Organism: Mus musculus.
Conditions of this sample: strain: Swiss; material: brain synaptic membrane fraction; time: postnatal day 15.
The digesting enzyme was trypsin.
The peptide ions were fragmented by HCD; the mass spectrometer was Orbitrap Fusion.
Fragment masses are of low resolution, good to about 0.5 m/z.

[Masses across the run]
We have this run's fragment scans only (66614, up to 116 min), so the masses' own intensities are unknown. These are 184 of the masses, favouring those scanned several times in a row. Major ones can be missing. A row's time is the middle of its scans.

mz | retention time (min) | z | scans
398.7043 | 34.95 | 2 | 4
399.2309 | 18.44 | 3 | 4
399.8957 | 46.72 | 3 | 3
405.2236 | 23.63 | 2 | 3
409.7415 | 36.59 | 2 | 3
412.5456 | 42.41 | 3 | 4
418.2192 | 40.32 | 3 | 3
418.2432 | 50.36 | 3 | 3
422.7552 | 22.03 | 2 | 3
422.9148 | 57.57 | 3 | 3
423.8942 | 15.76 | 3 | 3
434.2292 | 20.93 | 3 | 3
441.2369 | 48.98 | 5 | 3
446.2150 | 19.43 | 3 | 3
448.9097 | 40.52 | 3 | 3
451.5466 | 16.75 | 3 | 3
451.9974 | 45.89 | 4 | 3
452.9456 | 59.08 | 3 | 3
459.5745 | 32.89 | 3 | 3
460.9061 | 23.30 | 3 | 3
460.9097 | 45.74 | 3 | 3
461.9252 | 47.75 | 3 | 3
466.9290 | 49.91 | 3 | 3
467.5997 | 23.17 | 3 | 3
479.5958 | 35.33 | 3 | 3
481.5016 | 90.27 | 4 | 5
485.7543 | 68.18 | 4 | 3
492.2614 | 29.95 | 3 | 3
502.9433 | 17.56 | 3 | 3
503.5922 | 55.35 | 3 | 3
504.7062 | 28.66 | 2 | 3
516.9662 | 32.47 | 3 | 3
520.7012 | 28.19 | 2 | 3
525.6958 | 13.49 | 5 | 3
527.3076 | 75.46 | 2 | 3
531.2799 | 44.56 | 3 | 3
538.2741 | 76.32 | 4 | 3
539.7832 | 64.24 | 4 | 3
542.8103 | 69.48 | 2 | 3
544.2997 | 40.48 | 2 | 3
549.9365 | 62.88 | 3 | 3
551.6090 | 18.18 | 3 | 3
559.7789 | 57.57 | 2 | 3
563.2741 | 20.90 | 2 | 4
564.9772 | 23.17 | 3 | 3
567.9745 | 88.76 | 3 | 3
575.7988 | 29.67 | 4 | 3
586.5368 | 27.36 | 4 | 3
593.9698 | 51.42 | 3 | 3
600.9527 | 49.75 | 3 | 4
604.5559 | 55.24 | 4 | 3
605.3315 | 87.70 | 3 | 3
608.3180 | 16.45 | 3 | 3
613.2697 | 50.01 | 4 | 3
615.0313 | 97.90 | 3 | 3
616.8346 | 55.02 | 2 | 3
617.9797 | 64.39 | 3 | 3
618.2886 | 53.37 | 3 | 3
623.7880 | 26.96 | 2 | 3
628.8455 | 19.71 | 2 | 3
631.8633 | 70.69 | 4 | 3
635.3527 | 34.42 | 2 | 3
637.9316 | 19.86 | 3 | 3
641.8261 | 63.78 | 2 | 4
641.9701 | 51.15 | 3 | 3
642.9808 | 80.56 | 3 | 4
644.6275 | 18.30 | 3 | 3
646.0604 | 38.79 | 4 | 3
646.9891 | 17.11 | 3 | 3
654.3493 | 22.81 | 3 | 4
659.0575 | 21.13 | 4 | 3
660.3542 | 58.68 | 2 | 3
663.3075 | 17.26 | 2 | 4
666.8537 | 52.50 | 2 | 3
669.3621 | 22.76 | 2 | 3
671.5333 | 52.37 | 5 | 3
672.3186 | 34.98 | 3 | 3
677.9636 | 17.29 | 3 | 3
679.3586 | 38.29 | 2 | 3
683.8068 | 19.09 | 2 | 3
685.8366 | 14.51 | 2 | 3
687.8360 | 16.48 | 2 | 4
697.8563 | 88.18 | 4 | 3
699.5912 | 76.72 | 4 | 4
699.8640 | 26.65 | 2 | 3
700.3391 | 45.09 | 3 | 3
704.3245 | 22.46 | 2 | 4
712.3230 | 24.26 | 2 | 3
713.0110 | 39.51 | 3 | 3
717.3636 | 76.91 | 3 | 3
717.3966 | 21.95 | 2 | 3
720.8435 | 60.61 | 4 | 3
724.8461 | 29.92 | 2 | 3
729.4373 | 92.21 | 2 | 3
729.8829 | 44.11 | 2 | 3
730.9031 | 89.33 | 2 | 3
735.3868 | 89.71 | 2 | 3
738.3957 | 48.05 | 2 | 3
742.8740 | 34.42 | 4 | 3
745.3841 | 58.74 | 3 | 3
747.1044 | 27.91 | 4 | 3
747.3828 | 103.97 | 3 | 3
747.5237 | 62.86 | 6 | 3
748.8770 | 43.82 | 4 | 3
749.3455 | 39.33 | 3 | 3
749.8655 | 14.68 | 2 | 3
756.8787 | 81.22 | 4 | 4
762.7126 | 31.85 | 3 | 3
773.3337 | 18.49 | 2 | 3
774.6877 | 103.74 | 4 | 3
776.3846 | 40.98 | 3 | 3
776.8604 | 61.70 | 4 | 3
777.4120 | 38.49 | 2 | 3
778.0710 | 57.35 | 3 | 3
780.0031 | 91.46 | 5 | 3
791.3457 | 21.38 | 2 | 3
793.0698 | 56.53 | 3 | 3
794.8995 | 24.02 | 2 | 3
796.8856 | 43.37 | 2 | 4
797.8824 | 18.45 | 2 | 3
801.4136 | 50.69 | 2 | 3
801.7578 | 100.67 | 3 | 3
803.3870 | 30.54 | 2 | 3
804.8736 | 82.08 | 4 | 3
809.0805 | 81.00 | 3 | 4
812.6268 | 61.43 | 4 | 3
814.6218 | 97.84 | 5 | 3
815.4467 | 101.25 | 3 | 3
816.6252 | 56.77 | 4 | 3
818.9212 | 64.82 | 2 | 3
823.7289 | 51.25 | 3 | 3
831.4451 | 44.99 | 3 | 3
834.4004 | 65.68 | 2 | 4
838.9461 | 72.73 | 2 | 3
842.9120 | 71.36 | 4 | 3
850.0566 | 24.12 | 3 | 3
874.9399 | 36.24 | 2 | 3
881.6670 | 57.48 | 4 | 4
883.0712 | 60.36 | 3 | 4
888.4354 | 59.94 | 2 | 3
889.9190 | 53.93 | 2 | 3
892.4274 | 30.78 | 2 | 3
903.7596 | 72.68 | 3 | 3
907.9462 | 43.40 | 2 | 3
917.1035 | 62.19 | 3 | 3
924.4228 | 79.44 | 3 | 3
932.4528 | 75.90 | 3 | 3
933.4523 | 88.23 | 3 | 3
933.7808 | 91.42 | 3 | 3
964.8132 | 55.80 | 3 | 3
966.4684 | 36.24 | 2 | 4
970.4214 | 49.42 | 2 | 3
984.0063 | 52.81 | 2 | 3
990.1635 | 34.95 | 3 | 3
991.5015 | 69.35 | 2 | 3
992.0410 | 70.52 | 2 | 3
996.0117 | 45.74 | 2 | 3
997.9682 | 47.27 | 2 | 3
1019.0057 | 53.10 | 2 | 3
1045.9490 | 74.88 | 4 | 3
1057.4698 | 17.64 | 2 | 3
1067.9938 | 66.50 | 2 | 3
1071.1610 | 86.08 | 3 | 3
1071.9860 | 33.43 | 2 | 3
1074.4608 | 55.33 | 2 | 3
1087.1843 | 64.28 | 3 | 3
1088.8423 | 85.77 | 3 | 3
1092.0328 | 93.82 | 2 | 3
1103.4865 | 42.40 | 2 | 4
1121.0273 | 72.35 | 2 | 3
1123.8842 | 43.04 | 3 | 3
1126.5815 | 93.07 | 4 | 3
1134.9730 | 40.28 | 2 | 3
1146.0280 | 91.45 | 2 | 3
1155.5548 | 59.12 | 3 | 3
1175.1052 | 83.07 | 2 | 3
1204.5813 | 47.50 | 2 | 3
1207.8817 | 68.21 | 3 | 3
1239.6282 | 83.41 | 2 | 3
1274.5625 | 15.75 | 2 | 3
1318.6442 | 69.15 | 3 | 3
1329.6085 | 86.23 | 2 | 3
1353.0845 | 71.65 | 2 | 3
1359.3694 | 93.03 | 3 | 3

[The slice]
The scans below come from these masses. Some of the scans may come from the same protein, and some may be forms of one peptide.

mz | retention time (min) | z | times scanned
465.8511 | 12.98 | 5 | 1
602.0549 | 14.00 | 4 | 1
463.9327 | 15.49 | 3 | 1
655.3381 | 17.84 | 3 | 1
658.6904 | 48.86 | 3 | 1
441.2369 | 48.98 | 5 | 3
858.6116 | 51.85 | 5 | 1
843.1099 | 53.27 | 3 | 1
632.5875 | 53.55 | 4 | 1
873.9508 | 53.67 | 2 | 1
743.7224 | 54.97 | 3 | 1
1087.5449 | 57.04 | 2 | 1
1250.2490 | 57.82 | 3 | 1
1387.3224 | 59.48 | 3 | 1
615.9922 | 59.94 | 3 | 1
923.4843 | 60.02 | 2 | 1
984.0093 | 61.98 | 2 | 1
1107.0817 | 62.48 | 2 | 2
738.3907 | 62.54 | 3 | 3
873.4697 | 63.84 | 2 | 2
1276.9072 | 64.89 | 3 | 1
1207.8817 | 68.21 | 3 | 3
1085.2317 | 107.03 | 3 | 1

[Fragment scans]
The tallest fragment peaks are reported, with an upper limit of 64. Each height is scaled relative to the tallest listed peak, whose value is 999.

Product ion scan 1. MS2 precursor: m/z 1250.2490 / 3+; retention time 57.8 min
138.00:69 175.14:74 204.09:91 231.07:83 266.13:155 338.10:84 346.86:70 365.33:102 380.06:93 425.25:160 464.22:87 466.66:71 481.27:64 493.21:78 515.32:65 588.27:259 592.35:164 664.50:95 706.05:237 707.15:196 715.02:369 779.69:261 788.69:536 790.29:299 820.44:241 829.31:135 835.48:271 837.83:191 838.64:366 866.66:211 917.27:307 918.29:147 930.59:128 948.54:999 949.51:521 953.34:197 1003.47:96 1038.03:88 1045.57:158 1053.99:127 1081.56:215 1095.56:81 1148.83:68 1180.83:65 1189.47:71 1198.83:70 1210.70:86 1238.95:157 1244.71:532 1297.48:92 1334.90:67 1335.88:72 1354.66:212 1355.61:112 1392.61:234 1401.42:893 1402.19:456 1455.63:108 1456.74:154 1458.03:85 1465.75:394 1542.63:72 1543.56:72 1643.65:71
Ions assigned:
175.14  y_1
266.13  b_2
338.10  y_2
425.25  y_3
493.21  b_4
588.27  y_4
592.35  b_5
664.50  b_12²⁺
715.02  b_13²⁺
788.69  b_14²⁺
790.29  y_6
835.48  b_7
837.83  b_15²⁺
866.66  b_16²⁺
917.27  b_17²⁺
930.59  y_16²⁺ or b_8-H2O
948.54  b_8
949.51  b_8+i
953.34  y_7
1003.47  b_19²⁺
1038.03  y_19²⁺
1045.57  b_9
1053.99  b_20²⁺
1081.56  y_8
1210.70  y_9
1297.48  y_10
1334.90  b_26²⁺
1354.66  y_11
1355.61  y_11+i
1401.42  y_26²⁺
1455.63  y_12
1458.03  y_27²⁺
1542.63  y_13
1543.56  y_13+i
1643.65  y_14
Best candidate: KHQVVQDLPPANTFVGTGDTTSTGSEQYSDYSYR (almost certain, 98%)
Protein: Protocadherin 1 (Pcdh1, F7BJK1)

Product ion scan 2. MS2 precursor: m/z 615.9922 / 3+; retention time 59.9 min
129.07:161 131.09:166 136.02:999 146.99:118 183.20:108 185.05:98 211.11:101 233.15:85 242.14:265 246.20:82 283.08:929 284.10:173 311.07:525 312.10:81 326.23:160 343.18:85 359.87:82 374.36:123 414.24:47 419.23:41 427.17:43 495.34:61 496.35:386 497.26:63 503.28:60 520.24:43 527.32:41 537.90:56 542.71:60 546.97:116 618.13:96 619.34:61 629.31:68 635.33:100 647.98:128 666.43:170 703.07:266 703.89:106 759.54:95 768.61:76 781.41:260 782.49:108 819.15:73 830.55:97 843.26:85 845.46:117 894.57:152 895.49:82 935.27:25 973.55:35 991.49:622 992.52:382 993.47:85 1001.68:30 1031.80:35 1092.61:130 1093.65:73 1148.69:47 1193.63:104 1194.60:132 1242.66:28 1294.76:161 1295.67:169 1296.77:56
Ions assigned:
129.07  y_1-H2O
136.02  Y immonium
146.99  y_1
246.20  y_2
283.08  a_2
311.07  b_2
374.36  y_3
419.23  b_7-H2O²⁺
496.35  y_8²⁺
503.28  y_4
537.90  y_9-H2O²⁺
546.97  y_9²⁺
635.33  b_5-H2O
647.98  y_11²⁺
666.43  y_5
703.07  y_12-H2O²⁺
759.54  y_13-H2O²⁺
768.61  y_13²⁺
781.41  y_6
782.49  y_6+i
894.57  y_7
895.49  y_7+i
973.55  y_8-H2O
991.49  y_8
992.52  y_8+i
1092.61  y_9
1093.65  y_9+i
1193.63  y_10
1294.76  y_11
Best candidate: YFLQTTTPLDYEKVK (almost certain, 99%)
Protein: Protocadherin 1 (Pcdh1, F7BJK1)

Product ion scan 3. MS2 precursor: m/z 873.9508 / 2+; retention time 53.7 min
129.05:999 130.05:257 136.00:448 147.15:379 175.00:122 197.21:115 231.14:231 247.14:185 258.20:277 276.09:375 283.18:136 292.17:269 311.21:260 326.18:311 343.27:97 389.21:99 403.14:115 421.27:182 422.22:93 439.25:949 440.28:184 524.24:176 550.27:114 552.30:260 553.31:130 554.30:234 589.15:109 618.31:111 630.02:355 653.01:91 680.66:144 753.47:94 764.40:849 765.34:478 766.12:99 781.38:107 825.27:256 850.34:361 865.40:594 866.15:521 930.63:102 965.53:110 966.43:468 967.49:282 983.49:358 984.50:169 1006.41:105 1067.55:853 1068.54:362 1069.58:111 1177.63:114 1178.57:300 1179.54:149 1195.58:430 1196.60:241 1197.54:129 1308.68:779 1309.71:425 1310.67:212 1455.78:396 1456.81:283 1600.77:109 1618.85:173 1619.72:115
Ions assigned:
129.05  y_1-H2O
136.00  Y immonium
147.15  y_1
258.20  y_2-H2O
276.09  y_2
292.17  b_2
421.27  b_3-H2O
439.25  y_3 or b_3
524.24  a_4
552.30  b_4
554.30  y_4
753.47  a_6
764.40  y_6
765.34  y_6+i
781.38  b_6
865.40  y_7
965.53  b_8-H2O
966.43  y_8
967.49  y_8+i
983.49  b_8
984.50  b_8+i
1067.55  y_9
1068.54  y_9+i
1177.63  y_10-H2O
1178.57  y_10-NH3
1179.54  y_10-NH3+i
1195.58  y_10
1196.60  y_10+i
1308.68  y_11
1309.71  y_11+i
1455.78  y_12
1456.81  y_12+i
1600.77  b_13
1618.85  y_13
1619.72  y_13+i
Best candidate: KYFLQTTTPLDYEK (almost certain, 99%)
Protein: Protocadherin 1 (Pcdh1, F7BJK1)

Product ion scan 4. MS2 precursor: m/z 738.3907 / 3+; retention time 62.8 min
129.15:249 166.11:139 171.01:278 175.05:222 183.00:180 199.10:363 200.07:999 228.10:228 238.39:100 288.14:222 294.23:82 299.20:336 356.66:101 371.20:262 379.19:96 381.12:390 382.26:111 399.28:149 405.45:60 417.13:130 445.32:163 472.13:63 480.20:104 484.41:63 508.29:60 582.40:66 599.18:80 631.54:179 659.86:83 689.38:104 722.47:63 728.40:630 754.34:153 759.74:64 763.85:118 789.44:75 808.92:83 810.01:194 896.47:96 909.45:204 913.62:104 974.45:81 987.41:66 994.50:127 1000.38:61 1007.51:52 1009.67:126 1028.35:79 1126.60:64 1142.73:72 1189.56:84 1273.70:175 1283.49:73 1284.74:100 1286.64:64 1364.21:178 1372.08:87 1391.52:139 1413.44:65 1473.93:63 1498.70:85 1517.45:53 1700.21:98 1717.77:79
Ions assigned:
175.05  y_1
183.00  b_2-NH3
200.07  b_2
288.14  y_2
299.20  b_3
381.12  b_4-NH3
382.26  b_4-NH3+i
399.28  y_3-H2O
417.13  y_3
480.20  b_5-NH3
631.54  y_5
728.40  y_6
896.47  y_8-NH3
913.62  y_8
1007.51  y_18²⁺
1142.73  y_10
1273.70  y_11
1498.70  y_13-H2O
Best candidate: AQVVVTVKDMNDNAPTIEIR (almost certain, 99%)
Protein: Protocadherin 1 (Pcdh1, F7BJK1)

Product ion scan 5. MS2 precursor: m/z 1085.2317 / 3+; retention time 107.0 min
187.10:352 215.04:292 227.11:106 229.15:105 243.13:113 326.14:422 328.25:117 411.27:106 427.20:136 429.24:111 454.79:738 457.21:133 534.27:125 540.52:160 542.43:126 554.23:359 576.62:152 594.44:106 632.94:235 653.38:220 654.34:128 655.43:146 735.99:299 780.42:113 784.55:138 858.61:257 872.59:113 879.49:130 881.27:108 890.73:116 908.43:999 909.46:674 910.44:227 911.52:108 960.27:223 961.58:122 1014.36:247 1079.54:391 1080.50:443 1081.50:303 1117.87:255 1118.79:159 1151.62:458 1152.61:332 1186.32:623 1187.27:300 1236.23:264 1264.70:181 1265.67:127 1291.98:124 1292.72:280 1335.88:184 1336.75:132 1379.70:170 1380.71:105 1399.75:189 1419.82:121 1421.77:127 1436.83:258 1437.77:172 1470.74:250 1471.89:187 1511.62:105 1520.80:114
Ions assigned:
187.10  a_2
215.04  b_2
229.15  b_4²⁺
328.25  b_3
429.24  a_4
454.79  y_7²⁺
457.21  b_4
554.23  b_10²⁺
632.94  y_11²⁺
653.38  b_6-H2O
784.55  b_7
872.59  b_16-H2O²⁺
908.43  y_7
960.27  y_17²⁺
1079.54  prec-H2O³⁺
1080.50  y_9
1081.50  y_9+i
1117.87  y_20²⁺
1151.62  y_10
1152.61  y_10+i
1186.32  y_21²⁺
1264.70  y_11
1265.67  y_11+i
1335.88  b_12
1336.75  b_12+i
1379.70  y_12
1380.71  y_12+i
1436.83  b_13
1437.77  b_13+i
Best candidate: TLLETLLVHSLDTPLDIDIAGDPEYERSK (almost certain, 99%)
Protein: Protocadherin 1 (Pcdh1, F7BJK1)

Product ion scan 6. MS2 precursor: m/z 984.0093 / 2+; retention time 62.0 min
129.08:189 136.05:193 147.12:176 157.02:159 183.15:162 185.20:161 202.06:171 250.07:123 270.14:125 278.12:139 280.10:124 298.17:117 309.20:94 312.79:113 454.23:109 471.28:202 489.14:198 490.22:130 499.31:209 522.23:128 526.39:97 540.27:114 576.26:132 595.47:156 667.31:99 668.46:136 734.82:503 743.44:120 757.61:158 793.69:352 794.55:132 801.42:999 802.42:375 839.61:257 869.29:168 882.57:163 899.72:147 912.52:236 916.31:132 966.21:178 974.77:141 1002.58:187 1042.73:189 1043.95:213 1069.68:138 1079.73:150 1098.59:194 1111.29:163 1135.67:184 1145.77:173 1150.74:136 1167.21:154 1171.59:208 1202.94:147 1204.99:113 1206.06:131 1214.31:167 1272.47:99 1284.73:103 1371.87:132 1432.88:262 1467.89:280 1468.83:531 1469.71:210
Ions assigned:
129.08  y_1-H2O
147.12  y_1
202.06  b_2
471.28  a_5 or y_5-H2O
489.14  y_5
499.31  b_5
576.26  y_6
734.82  y_14²⁺
801.42  y_8
802.42  y_8+i
1171.59  y_11
1284.73  y_12
1371.87  y_13
1468.83  y_14
1469.71  y_14+i
Best candidate: SNSPLPSIQ[Deamidated]LQPQSPSASK (more likely than not, 70%); alternatively SNSPLPSIQLQ[Deamidated]PQSPSASK (less likely, 15%); alternatively SNSPLPSIQLQPQ[Deamidated]SPSASK (less likely, 10%)
The fragments leave the site open.
Protein: Protocadherin 1 (Pcdh1, F7BJK1)

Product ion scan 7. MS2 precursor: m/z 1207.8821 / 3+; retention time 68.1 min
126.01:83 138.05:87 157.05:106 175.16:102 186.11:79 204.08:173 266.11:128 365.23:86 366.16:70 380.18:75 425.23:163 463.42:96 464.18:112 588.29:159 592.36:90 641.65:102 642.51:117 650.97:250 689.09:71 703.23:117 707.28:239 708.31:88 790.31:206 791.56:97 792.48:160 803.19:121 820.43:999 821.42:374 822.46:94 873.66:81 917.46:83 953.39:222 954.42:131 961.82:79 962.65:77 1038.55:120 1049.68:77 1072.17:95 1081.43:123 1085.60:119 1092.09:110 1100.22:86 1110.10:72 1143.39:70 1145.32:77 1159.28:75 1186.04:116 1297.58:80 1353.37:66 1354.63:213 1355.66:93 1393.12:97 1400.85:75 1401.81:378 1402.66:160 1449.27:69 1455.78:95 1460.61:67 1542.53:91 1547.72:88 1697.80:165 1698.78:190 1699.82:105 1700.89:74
Ions assigned:
157.05  y_1-H2O
175.16  y_1
266.11  b_2
365.23  b_3
425.23  y_3
464.18  b_4
588.29  y_4
592.36  b_5
650.97  b_12²⁺
703.23  y_5
707.28  b_6
708.31  b_6+i
790.31  y_6
820.43  b_7
821.42  b_7+i
917.46  b_8
953.39  y_7
954.42  y_7+i
1081.43  y_8
1085.60  b_10
1297.58  y_10
1354.63  y_11
1355.66  y_11+i
1542.53  y_13
Best candidate: HQVVQDLPPANTFVGTGDTTSTGSEQYSDYSYR picked at isotope +1 (more likely than not, 65%); alternatively HQVVQDLPPAN[Deamidated]TFVGTGDTTSTGSEQYSDYSYR (less likely, 20%)
Protein: Protocadherin 1 (Pcdh1, F7BJK1)

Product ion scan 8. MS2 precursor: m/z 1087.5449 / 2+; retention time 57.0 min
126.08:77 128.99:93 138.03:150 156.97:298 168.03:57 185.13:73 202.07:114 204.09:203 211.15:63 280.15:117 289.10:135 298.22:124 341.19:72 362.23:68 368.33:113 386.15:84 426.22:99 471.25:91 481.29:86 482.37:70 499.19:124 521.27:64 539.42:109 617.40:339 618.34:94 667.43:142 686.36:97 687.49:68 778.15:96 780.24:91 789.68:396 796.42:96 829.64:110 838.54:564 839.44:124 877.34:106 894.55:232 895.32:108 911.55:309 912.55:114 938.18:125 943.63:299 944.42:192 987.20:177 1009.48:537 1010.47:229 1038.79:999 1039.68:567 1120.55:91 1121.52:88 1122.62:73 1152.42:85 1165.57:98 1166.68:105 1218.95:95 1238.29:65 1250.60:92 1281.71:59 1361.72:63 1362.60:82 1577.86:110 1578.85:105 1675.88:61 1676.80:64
Ions assigned:
185.13  b_2-NH3
202.07  b_2
289.10  b_3
362.23  y_3
386.15  b_4
471.25  a_5
481.29  b_5-H2O
499.19  b_5
617.40  y_6
618.34  y_6+i
686.36  y_7-H3PO4
789.68  y_15-H3PO4²⁺ or y_14²⁺
796.42  b_8
829.64  y_15-H2O²⁺
838.54  y_15²⁺
894.55  y_17-H3PO4²⁺ or y_8-H2O
911.55  y_9-H3PO4
938.18  y_18-H3PO4²⁺
943.63  y_17²⁺
987.20  y_18²⁺
1009.48  y_9
1010.47  y_9+i
1038.79  prec-H3PO4²⁺
1120.55  y_10-NH3
1165.57  b_11
1250.60  y_11
1361.72  y_12-NH3
1577.86  y_15-H3PO4
1675.88  y_15
1676.80  y_15+i
Best candidate: SNSPLPSIQLQPQS[Phospho]PSASKK (highly likely, 95%)
Protein: Protocadherin 1 (Pcdh1, F7BJK1)

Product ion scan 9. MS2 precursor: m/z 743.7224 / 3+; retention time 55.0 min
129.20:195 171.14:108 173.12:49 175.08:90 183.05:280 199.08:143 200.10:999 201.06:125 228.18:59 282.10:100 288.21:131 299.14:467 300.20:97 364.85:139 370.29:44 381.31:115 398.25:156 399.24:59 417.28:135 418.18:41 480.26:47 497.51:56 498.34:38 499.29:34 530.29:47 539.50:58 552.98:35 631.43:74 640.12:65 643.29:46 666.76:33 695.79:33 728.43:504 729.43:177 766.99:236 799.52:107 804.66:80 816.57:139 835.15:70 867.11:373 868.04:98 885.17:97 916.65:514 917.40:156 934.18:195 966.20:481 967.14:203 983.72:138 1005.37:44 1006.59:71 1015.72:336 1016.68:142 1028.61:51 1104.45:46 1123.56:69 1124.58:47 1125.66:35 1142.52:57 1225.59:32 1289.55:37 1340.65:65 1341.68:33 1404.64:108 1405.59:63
Relative to scan 4, the neutral mass is about 16.00 Da heavier. Shared peaks include that scan's b_2, b_3, y_1, y_2, y_3, y_5, y_6 and y_10. Shifted by that mass, divided by the ion's charge: that scan's y_11 to 1289.55, y_18²⁺ to 1015.72.
Ions assigned:
175.08  y_1
183.05  b_2-NH3
200.10  b_2
282.10  b_3-NH3
288.21  y_2
299.14  b_3
364.85  y_6²⁺
370.29  a_4
381.31  b_4-NH3
398.25  b_4
417.28  y_3
418.18  y_3+i
480.26  b_5-NH3
530.29  y_4
631.43  y_5
728.43  y_6
729.43  y_6+i
766.99  y_13²⁺
799.52  y_7
816.57  y_14²⁺
867.11  y_15²⁺
916.65  y_16²⁺
966.20  y_17²⁺
1006.59  y_18-H2O²⁺
1015.72  y_18²⁺
1028.61  y_9
1142.52  y_10
1289.55  y_11
1404.64  y_12
1405.59  y_12+i
Best candidate: AQVVVTVKDM[Oxidation]NDNAPTIEIR (almost certain, 99%)
Protein: Protocadherin 1 (Pcdh1, F7BJK1)

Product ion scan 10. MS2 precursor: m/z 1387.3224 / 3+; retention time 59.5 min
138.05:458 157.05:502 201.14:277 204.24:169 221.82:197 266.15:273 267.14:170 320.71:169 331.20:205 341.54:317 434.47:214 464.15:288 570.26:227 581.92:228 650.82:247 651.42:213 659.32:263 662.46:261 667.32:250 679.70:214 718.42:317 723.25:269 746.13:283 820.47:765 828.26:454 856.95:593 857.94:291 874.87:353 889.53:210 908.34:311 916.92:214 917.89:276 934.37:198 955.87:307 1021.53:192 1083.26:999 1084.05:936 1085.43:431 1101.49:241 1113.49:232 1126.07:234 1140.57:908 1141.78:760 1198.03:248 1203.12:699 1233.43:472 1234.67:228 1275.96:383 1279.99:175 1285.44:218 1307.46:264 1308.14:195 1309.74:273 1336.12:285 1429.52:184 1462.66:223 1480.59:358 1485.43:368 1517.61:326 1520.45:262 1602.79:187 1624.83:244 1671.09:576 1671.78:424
Ions assigned:
266.15  b_2
464.15  b_4
650.82  b_12²⁺
746.13  y_12²⁺
820.47  b_7
889.53  a_8
917.89  y_15²⁺
1083.26  b_21²⁺
1085.43  b_10
1113.49  y_31³⁺
1309.74  y_11-H2O
1429.52  y_26²⁺
1480.59  y_27²⁺
1517.61  b_29²⁺
Best candidate: HQVVQDLPPANTFVGTGDTTSTGSEQYSDYSYRTNPPK picked at isotope +2 (about even, 40%)
Protein: Protocadherin 1 (Pcdh1, F7BJK1), if the peptide is right

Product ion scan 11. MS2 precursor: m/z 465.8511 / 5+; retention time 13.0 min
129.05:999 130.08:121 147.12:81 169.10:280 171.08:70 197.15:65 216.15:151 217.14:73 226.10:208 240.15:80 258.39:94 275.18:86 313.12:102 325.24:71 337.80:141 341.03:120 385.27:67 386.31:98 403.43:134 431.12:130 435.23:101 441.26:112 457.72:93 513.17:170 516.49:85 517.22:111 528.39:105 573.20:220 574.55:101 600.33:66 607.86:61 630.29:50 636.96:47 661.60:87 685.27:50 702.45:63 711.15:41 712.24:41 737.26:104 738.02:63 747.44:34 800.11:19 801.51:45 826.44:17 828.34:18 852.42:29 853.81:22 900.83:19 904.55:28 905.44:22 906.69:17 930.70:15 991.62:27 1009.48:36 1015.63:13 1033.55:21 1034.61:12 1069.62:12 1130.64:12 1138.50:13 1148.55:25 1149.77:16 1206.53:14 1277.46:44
Ions assigned: none made
Best candidate: unassigned

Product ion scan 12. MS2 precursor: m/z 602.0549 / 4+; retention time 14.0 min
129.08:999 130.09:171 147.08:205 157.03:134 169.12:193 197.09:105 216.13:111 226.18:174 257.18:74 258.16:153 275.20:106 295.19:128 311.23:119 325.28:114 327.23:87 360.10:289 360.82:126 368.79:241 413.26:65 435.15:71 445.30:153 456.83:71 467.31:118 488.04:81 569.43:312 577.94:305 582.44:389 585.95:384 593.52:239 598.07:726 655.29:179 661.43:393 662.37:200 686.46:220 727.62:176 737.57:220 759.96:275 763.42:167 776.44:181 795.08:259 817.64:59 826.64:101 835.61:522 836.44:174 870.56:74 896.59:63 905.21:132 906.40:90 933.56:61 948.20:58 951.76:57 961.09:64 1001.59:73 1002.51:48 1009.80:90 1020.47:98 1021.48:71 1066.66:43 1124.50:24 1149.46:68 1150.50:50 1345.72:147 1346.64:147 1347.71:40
Ions assigned:
129.08  y_1-H2O
147.08  y_1
216.13  b_2
257.18  y_2-H2O
258.16  y_2-NH3
275.20  y_2
327.23  b_3-NH3
413.26  b_4-H3PO4
445.30  y_4
577.94  prec-H3PO4⁴⁺
582.44  b_15³⁺
661.43  y_6
662.37  y_6+i
737.57  y_13²⁺
759.96  y_20³⁺
776.44  y_7
826.64  y_15-H2O²⁺
835.61  y_15²⁺
948.20  y_17²⁺
1009.80  b_18²⁺
1020.47  y_9
1021.48  y_9+i
1149.46  y_10
1150.50  y_10+i
1345.72  y_12
1346.64  y_12+i
Best candidate: KSKS[Phospho]PKPVKPVEDEDDTGLQK (highly likely, 95%)
Protein: Protocadherin 1 (Pcdh1, F7BJK1)

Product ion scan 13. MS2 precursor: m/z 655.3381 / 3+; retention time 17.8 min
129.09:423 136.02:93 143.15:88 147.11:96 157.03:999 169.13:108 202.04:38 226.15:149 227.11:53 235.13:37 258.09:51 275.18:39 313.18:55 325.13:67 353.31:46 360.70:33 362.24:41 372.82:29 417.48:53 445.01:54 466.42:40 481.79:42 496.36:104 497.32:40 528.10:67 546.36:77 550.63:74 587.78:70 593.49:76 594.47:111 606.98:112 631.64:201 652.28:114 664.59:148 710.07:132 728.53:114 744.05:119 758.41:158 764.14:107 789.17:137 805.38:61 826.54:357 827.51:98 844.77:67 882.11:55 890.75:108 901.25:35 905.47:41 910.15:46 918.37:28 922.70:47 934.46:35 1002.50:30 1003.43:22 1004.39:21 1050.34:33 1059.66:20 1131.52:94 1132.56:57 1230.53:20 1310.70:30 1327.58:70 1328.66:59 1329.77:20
Relative to scan 12, the neutral mass is about 441.20 Da lighter. Shared peaks include scan 12's y_1 and y_2. Moved by the same mass, divided by the ion's charge: that scan's b_18²⁺ to 789.17 (b_15²⁺ here).
Ions assigned:
129.09  y_1-H2O
147.11  y_1
157.03  a_2 or b_3²⁺
258.09  y_2-NH3
275.18  y_2
313.18  b_3
417.48  b_8²⁺
481.79  b_9²⁺
546.36  y_5
606.98  y_11-H2O²⁺ or b_17³⁺
652.28  b_12²⁺
664.59  y_12²⁺
710.07  b_13²⁺
728.53  y_13²⁺
758.41  y_7-H2O
789.17  b_15²⁺
826.54  y_15²⁺
890.75  y_16²⁺
905.47  y_8
1002.50  y_9
1003.43  y_9+i
1059.66  b_10
1131.52  y_10
1132.56  y_10+i
1230.53  y_11
1327.58  y_12
1328.66  y_12+i
Best candidate: SPKPVKPVED[Dehydrated]EDDTGLQK (about even, 50%); alternatively SPKPVKPVEDED[Dehydrated]DTGLQK (less likely, 25%); alternatively SPKPVKPVEDEDD[Dehydrated]TGLQK (less likely, 5%)
The fragments leave the site open.
Protein: Protocadherin 1 (Pcdh1, F7BJK1)

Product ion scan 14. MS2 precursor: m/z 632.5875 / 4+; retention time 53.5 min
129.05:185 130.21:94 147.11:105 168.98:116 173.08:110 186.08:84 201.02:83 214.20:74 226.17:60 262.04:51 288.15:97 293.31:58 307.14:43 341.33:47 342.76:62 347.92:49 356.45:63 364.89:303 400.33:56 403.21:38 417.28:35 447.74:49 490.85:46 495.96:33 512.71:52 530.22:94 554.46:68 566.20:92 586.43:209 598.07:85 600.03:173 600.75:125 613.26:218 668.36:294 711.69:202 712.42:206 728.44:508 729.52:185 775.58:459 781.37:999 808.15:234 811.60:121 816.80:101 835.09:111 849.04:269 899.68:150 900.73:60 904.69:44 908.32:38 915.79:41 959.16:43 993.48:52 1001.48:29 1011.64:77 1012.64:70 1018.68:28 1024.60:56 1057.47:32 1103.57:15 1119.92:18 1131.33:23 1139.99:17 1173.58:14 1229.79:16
Relative to scan 4, the neutral mass is about 314.17 Da heavier. The peaks in common include that scan's y_2, y_3 and y_6. Moved by the same mass: scan 4's b_3 to 613.26 (b_6 here).
Ions assigned:
288.15  y_2
364.89  y_6²⁺
417.28  y_3
530.22  y_4
600.75  b_17³⁺
613.26  b_6
712.42  b_7
728.44  y_6
729.52  y_6+i
781.37  y_7-H2O
811.60  b_8
908.32  y_16²⁺
993.48  b_10-H2O
1011.64  b_10
Best candidate: SARAQVVVTVKDMNDNAPTIEIR (almost certain, 99%)
Protein: Protocadherin 1 (Pcdh1, F7BJK1)

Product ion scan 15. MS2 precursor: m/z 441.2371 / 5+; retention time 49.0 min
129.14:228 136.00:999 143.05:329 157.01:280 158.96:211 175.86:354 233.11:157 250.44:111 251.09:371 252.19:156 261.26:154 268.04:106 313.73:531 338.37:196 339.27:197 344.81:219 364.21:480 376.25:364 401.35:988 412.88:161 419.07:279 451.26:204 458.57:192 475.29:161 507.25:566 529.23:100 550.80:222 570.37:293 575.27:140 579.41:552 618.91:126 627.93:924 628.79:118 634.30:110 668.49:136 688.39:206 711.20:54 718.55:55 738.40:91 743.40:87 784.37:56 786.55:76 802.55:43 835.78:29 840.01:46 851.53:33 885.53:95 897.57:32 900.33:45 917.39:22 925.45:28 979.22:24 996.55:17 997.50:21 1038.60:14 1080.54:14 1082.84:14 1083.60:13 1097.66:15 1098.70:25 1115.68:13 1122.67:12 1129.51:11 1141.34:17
Ions assigned:
136.00  Y immonium
157.01  y_1-H2O
233.11  b_2-H2O
251.09  b_2
344.81  b_6²⁺ or y_5²⁺
364.21  b_3
401.35  y_6²⁺
419.07  y_11³⁺
451.26  y_12³⁺
475.29  y_3
507.25  y_8²⁺
550.80  y_9²⁺
570.37  y_10-H2O²⁺
579.41  y_10²⁺
618.91  y_11-H2O²⁺
627.93  y_11²⁺
688.39  y_5 or b_6
784.37  y_6-NH3
786.55  b_15²⁺
851.53  b_7
Best candidate: IHLPLNYPPGSPDLGRHYR (almost certain, 99%)
Protein: Protocadherin 1 (Pcdh1, F7BJK1)

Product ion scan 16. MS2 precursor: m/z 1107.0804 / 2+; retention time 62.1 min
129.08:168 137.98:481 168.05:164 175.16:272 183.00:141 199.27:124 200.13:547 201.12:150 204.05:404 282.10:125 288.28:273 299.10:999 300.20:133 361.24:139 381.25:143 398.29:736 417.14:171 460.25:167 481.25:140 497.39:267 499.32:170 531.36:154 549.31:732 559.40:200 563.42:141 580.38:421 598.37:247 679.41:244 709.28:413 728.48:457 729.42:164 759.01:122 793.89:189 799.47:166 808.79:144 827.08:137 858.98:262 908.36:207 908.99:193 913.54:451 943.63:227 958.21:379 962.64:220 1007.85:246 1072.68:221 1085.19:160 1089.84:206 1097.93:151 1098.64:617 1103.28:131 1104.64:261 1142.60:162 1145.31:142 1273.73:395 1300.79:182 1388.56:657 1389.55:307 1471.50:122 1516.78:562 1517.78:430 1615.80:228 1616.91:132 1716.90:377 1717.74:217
The same neutral mass as scan 4, at another charge. Recurring here: scan 4's y_1, y_2, y_3, y_6, y_8, y_10, y_11 and y_18²⁺.
Ions assigned:
175.16  y_1
183.00  b_2-NH3
200.13  b_2
282.10  b_3-NH3
288.28  y_2
299.10  b_3
381.25  b_4-NH3
398.29  b_4
417.14  y_3
497.39  b_5
580.38  b_6-H2O
598.37  b_6
679.41  b_7-H2O
728.48  y_6
729.42  y_6+i
759.01  y_13²⁺
799.47  y_7
808.79  y_14²⁺
858.98  y_15²⁺
913.54  y_8
958.21  y_17²⁺
1007.85  y_18²⁺
1097.93  prec-H2O²⁺
1142.60  y_10
1273.73  y_11
1300.79  b_12
1388.56  y_12
1389.55  y_12+i
1516.78  y_13
1517.78  y_13+i
1615.80  y_14
1616.91  y_14+i
1716.90  y_15
1717.74  y_15+i
Best candidate: AQVVVTVKDMNDNAPTIEIR (almost certain, 99%)
Protein: Protocadherin 1 (Pcdh1, F7BJK1)

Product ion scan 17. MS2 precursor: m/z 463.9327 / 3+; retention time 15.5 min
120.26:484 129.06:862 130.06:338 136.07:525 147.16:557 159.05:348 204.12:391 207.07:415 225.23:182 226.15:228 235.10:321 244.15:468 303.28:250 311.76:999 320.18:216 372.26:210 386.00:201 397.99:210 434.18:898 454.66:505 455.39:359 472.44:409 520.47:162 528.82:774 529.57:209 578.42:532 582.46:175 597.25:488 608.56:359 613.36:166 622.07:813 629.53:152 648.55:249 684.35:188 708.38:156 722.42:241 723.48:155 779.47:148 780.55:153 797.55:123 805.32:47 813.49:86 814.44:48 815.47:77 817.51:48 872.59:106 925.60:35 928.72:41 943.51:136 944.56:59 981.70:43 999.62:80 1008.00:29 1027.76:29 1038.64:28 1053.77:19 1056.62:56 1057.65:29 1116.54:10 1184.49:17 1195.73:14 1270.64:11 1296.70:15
Ions assigned:
120.26  F immonium
129.06  y_1-H2O
147.16  y_1
207.07  a_2
226.15  y_2-H2O
235.10  b_2
244.15  y_2
372.26  b_7-H2O²⁺
386.00  y_11³⁺
472.44  y_9²⁺
528.82  y_10²⁺
578.42  y_11²⁺
622.07  y_12²⁺
629.53  y_6
872.59  y_8
925.60  y_9-H2O
943.51  y_9
944.56  y_9+i
1027.76  b_10-H2O
1038.64  y_10-H2O
1056.62  y_10
1057.65  y_10+i
Best candidate: FSVLAKDRGATPK (almost certain, 99%)
Protein: Protocadherin 1 (Pcdh1, F7BJK1)

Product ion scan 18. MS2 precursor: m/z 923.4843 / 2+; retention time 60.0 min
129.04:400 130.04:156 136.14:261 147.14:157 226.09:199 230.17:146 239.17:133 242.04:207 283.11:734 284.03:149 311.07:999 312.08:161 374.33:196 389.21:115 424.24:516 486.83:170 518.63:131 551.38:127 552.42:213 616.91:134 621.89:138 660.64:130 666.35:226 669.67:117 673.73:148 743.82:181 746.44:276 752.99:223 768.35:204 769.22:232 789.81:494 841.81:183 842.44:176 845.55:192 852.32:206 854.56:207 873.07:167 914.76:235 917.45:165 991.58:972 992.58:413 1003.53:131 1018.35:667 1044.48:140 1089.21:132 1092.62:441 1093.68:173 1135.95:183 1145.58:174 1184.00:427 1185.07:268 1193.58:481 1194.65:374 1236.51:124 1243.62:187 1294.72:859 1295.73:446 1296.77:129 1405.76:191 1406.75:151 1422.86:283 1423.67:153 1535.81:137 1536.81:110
The same neutral mass as scan 2, at another charge and at about the same time. Shared peaks include scan 2's y_1, y_3, y_5, y_8, y_9, y_10, y_11 and y_13²⁺.
Ions assigned:
129.04  y_1-H2O
147.14  y_1
283.11  a_2
311.07  b_2
374.33  y_3
424.24  b_3
552.42  b_4
666.35  y_5
768.35  y_13²⁺
914.76  prec-H2O²⁺
991.58  y_8
992.58  y_8+i
1092.62  y_9
1093.68  y_9+i
1193.58  y_10
1194.65  y_10+i
1294.72  y_11
1295.73  y_11+i
1405.76  y_12-NH3
1406.75  y_12-NH3+i
1422.86  y_12
1423.67  y_12+i
1535.81  y_13
1536.81  y_13+i
Best candidate: YFLQTTTPLDYEKVK (almost certain, 99%)
Protein: Protocadherin 1 (Pcdh1, F7BJK1)

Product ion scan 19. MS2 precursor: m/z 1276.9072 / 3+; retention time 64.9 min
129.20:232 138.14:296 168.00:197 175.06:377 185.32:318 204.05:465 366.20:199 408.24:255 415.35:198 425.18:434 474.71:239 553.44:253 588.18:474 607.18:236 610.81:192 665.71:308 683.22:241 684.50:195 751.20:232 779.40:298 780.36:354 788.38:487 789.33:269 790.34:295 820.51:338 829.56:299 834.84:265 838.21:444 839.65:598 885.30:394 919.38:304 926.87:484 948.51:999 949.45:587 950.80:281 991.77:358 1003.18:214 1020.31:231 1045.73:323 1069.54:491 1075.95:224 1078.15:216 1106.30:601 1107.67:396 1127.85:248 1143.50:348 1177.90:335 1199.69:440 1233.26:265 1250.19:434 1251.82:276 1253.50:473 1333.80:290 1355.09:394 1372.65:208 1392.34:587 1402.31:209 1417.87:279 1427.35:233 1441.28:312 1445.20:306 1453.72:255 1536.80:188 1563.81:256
Ions assigned:
175.06  y_1
366.20  a_3
408.24  y_3-NH3
425.18  y_3
474.71  b_8²⁺
588.18  y_4
607.18  b_11²⁺
788.38  b_14²⁺
838.21  b_15²⁺
948.51  b_8
949.45  b_8+i
1003.18  b_19²⁺
1078.15  y_19²⁺
1127.85  y_20²⁺
1251.82  y_22²⁺
1392.34  y_25²⁺ or y_26-H3PO4²⁺
1441.28  y_26²⁺
1563.81  b_29²⁺
Best candidate: KHQVVQDLPPANTFVGTGDTTSTGSEQYS[Phospho]DYSYR (about even, 40%); alternatively KHQVVQDLPPANTFVGTGDTTSTGS[Phospho]EQYSDYSYR (less likely, 20%); alternatively KHQVVQDLPPANTFVGTGDTTS[Phospho]TGSEQYSDYSYR (less likely, 10%); alternatively KHQVVQDLPPANTFVGTGDTTSTGSEQY[Phospho]SDYSYR (less likely, 5%)
The fragments leave the site open.
Protein: Protocadherin 1 (Pcdh1, F7BJK1), if the peptide is right

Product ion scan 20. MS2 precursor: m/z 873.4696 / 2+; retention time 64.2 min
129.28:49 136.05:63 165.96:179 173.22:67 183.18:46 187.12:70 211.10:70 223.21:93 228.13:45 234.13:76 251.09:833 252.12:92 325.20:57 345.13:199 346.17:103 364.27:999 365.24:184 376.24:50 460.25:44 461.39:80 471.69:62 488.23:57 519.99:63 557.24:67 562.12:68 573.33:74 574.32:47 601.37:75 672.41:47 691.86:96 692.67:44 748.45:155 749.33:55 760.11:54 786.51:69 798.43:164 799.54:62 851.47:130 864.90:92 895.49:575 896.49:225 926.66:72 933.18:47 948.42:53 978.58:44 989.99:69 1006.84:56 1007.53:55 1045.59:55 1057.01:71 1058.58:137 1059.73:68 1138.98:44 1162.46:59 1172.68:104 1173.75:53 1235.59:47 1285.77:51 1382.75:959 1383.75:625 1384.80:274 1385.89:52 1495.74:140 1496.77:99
Relative to scan 15, the neutral mass is about 456.22 Da lighter. The peaks in common include that scan's b_2, b_3 and b_7.
Ions assigned:
136.05  Y immonium
223.21  a_2
234.13  b_2-NH3
251.09  b_2
345.13  y_3
364.27  b_3
365.24  b_3+i
460.25  y_4
461.39  b_4
557.24  y_5
691.86  y_13²⁺
748.45  y_14²⁺
798.43  y_8
799.54  y_8+i
851.47  b_7
895.49  y_9
896.49  y_9+i
948.42  b_8
1045.59  b_9
1058.58  y_10
1059.73  y_10+i
1172.68  y_11 or b_11-NH3
1285.77  y_12
1382.75  y_13
1383.75  y_13+i
1495.74  y_14
Best candidate: IHLPLNYPPGSPDLGR (almost certain, 99%)
Protein: Protocadherin 1 (Pcdh1, F7BJK1)

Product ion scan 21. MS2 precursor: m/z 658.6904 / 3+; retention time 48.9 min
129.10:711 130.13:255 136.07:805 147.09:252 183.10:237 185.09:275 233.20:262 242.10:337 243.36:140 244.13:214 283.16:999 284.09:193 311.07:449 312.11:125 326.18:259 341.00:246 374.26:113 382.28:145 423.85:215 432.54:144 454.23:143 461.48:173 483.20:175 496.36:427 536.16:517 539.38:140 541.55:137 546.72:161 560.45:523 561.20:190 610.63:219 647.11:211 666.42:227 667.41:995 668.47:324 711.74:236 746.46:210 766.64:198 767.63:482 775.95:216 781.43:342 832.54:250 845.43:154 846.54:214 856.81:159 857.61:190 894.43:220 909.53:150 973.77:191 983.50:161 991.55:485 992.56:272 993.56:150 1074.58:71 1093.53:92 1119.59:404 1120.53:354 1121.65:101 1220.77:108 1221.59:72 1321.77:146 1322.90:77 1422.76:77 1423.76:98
Compared with scan 2, this peptide measures about 128.09 Da heavier. Recurring here: scan 2's y_1, y_3, y_5, y_7, y_8, y_8²⁺ and y_9²⁺. Moved by the same mass, divided by the ion's charge: that scan's y_11 to 1422.76 (y_12 here), y_11²⁺ to 711.74 (y_12²⁺ here).
Ions assigned:
129.10  y_1-H2O
136.07  Y immonium
147.09  y_1
341.00  b_5²⁺
374.26  y_3
432.54  y_11³⁺
496.36  y_8²⁺
546.72  y_9²⁺
666.42  y_5
711.74  y_12²⁺
781.43  y_6 or b_6
894.43  y_7
983.50  b_8
991.55  y_8
992.56  y_8+i
1074.58  y_9-H2O
1422.76  y_12
Best candidate: KYFLQTTTPLDYEKVK (almost certain, 99%)
Protein: Protocadherin 1 (Pcdh1, F7BJK1)

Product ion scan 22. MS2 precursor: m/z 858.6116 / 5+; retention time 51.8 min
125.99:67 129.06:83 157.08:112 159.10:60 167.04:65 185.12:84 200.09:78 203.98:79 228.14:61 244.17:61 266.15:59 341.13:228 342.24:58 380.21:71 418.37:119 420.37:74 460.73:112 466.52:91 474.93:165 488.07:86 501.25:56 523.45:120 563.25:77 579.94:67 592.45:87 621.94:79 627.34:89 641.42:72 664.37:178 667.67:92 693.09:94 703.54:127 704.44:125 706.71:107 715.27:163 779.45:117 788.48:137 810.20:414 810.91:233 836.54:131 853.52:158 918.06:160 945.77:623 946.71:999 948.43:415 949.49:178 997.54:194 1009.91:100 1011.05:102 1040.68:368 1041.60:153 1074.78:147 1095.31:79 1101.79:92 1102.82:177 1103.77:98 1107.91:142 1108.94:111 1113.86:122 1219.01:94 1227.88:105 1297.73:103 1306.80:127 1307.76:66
Ions assigned:
129.06  y_1-H2O
228.14  y_4²⁺
244.17  y_2
266.15  b_2
341.13  y_3
418.37  b_7²⁺
474.93  b_8²⁺
523.45  b_9²⁺
563.25  y_9²⁺
592.45  b_5
664.37  b_12²⁺ or y_11²⁺
715.27  b_13²⁺
788.48  b_14²⁺
810.20  y_13²⁺
918.06  y_15²⁺
945.77  b_18²⁺
946.71  y_16²⁺
948.43  b_8
949.49  b_8+i
1040.68  y_18²⁺
1113.86  y_31³⁺
1227.88  y_22²⁺
1297.73  y_24-H2O²⁺
1306.80  y_24²⁺
Best candidate: KHQVVQDLPPANTFVGTGDTTSTGSEQYSDYSYRTNPPK picked at isotope +3 (highly likely, 85%); alternatively KHQVVQDLPPANTFVGTGDTTSTGSEQ[Deamidated]YSDYSYRTNPPK picked at isotope +2 (less likely, 5%)
The extra dalton could be deamidation or an isotope peak.
Protein: Protocadherin 1 (Pcdh1, F7BJK1)

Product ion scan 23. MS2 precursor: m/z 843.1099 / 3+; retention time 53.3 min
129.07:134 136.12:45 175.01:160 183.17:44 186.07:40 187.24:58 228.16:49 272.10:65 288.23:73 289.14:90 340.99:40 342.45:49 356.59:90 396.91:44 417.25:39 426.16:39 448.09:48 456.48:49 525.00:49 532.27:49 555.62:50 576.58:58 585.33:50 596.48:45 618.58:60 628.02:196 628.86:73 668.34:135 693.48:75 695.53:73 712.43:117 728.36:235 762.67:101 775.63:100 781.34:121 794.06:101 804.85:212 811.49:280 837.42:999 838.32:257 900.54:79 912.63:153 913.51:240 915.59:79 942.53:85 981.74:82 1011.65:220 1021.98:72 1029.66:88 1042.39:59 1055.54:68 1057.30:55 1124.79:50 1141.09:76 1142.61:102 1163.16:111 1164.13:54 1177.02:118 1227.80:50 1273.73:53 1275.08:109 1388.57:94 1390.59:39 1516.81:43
The same neutral mass as scan 14, at another charge and at about the same time. Shared peaks include scan 14's b_7, b_8, b_10, y_2, y_3 and y_6.
Ions assigned:
175.01  y_1
288.23  y_2
356.59  b_7²⁺
417.25  y_3
585.33  a_6
628.02  b_12²⁺
693.48  b_13²⁺
712.43  b_7
728.36  y_6
811.49  b_8
837.42  prec-H2O³⁺
900.54  b_17²⁺
912.63  b_9
913.51  y_8
1011.65  b_10
1142.61  y_10
1177.02  b_22²⁺
1273.73  y_11
1388.57  y_12
1516.81  y_13
Best candidate: SARAQVVVTVKDMNDNAPTIEIR (almost certain, 99%)
Protein: Protocadherin 1 (Pcdh1, F7BJK1)

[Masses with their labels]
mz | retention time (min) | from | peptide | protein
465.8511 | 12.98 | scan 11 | unknown | -
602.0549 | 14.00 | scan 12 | KSKS[Phospho]PKPVKPVEDEDDTGLQK | Pcdh1
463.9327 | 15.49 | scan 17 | FSVLAKDRGATPK | Pcdh1
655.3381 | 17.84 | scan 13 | SPKPVKPVED[Dehydrated]EDDTGLQK (site uncertain) | Pcdh1
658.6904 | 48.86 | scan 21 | KYFLQTTTPLDYEKVK | Pcdh1
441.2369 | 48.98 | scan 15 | IHLPLNYPPGSPDLGRHYR | Pcdh1
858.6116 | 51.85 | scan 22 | KHQVVQDLPPANTFVGTGDTTSTGSEQYSDYSYRTNPPK picked at isotope +3 | Pcdh1
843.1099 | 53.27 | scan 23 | SARAQVVVTVKDMNDNAPTIEIR | Pcdh1
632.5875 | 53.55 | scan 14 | SARAQVVVTVKDMNDNAPTIEIR | Pcdh1
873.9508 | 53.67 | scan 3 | KYFLQTTTPLDYEK | Pcdh1
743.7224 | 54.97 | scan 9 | AQVVVTVKDM[Oxidation]NDNAPTIEIR | Pcdh1
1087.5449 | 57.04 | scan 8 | SNSPLPSIQLQPQS[Phospho]PSASKK | Pcdh1
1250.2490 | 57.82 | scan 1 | KHQVVQDLPPANTFVGTGDTTSTGSEQYSDYSYR | Pcdh1
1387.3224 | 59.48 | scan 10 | HQVVQDLPPANTFVGTGDTTSTGSEQYSDYSYRTNPPK picked at isotope +2 (only a guess) | Pcdh1, if the peptide is right
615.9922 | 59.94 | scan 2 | YFLQTTTPLDYEKVK | Pcdh1
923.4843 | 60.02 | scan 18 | YFLQTTTPLDYEKVK | Pcdh1
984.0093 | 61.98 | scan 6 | SNSPLPSIQ[Deamidated]LQPQSPSASK (site uncertain) | Pcdh1
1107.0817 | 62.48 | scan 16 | AQVVVTVKDMNDNAPTIEIR | Pcdh1
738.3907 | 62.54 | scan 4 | AQVVVTVKDMNDNAPTIEIR | Pcdh1
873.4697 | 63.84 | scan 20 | IHLPLNYPPGSPDLGR | Pcdh1
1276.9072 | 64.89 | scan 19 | KHQVVQDLPPANTFVGTGDTTSTGSEQYS[Phospho]DYSYR (only a guess) | Pcdh1, if the peptide is right
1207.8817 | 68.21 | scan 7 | HQVVQDLPPANTFVGTGDTTSTGSEQYSDYSYR picked at isotope +1 (modification uncertain) | Pcdh1
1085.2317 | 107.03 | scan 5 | TLLETLLVHSLDTPLDIDIAGDPEYERSK | Pcdh1

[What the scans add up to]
- Scans 1, 2, 3, 4, 5, 6, 7, 8, 9, 12, 13, 14, 15, 16, 17, 18, 20, 21, 22 and 23: 16 peptides of Protocadherin 1 (Pcdh1, F7BJK1). These scans cover residues 194-229, 294-309, 659-687, 754-774 and 791-867 of its 1077 residues. Scans 10 and 19 may belong here too.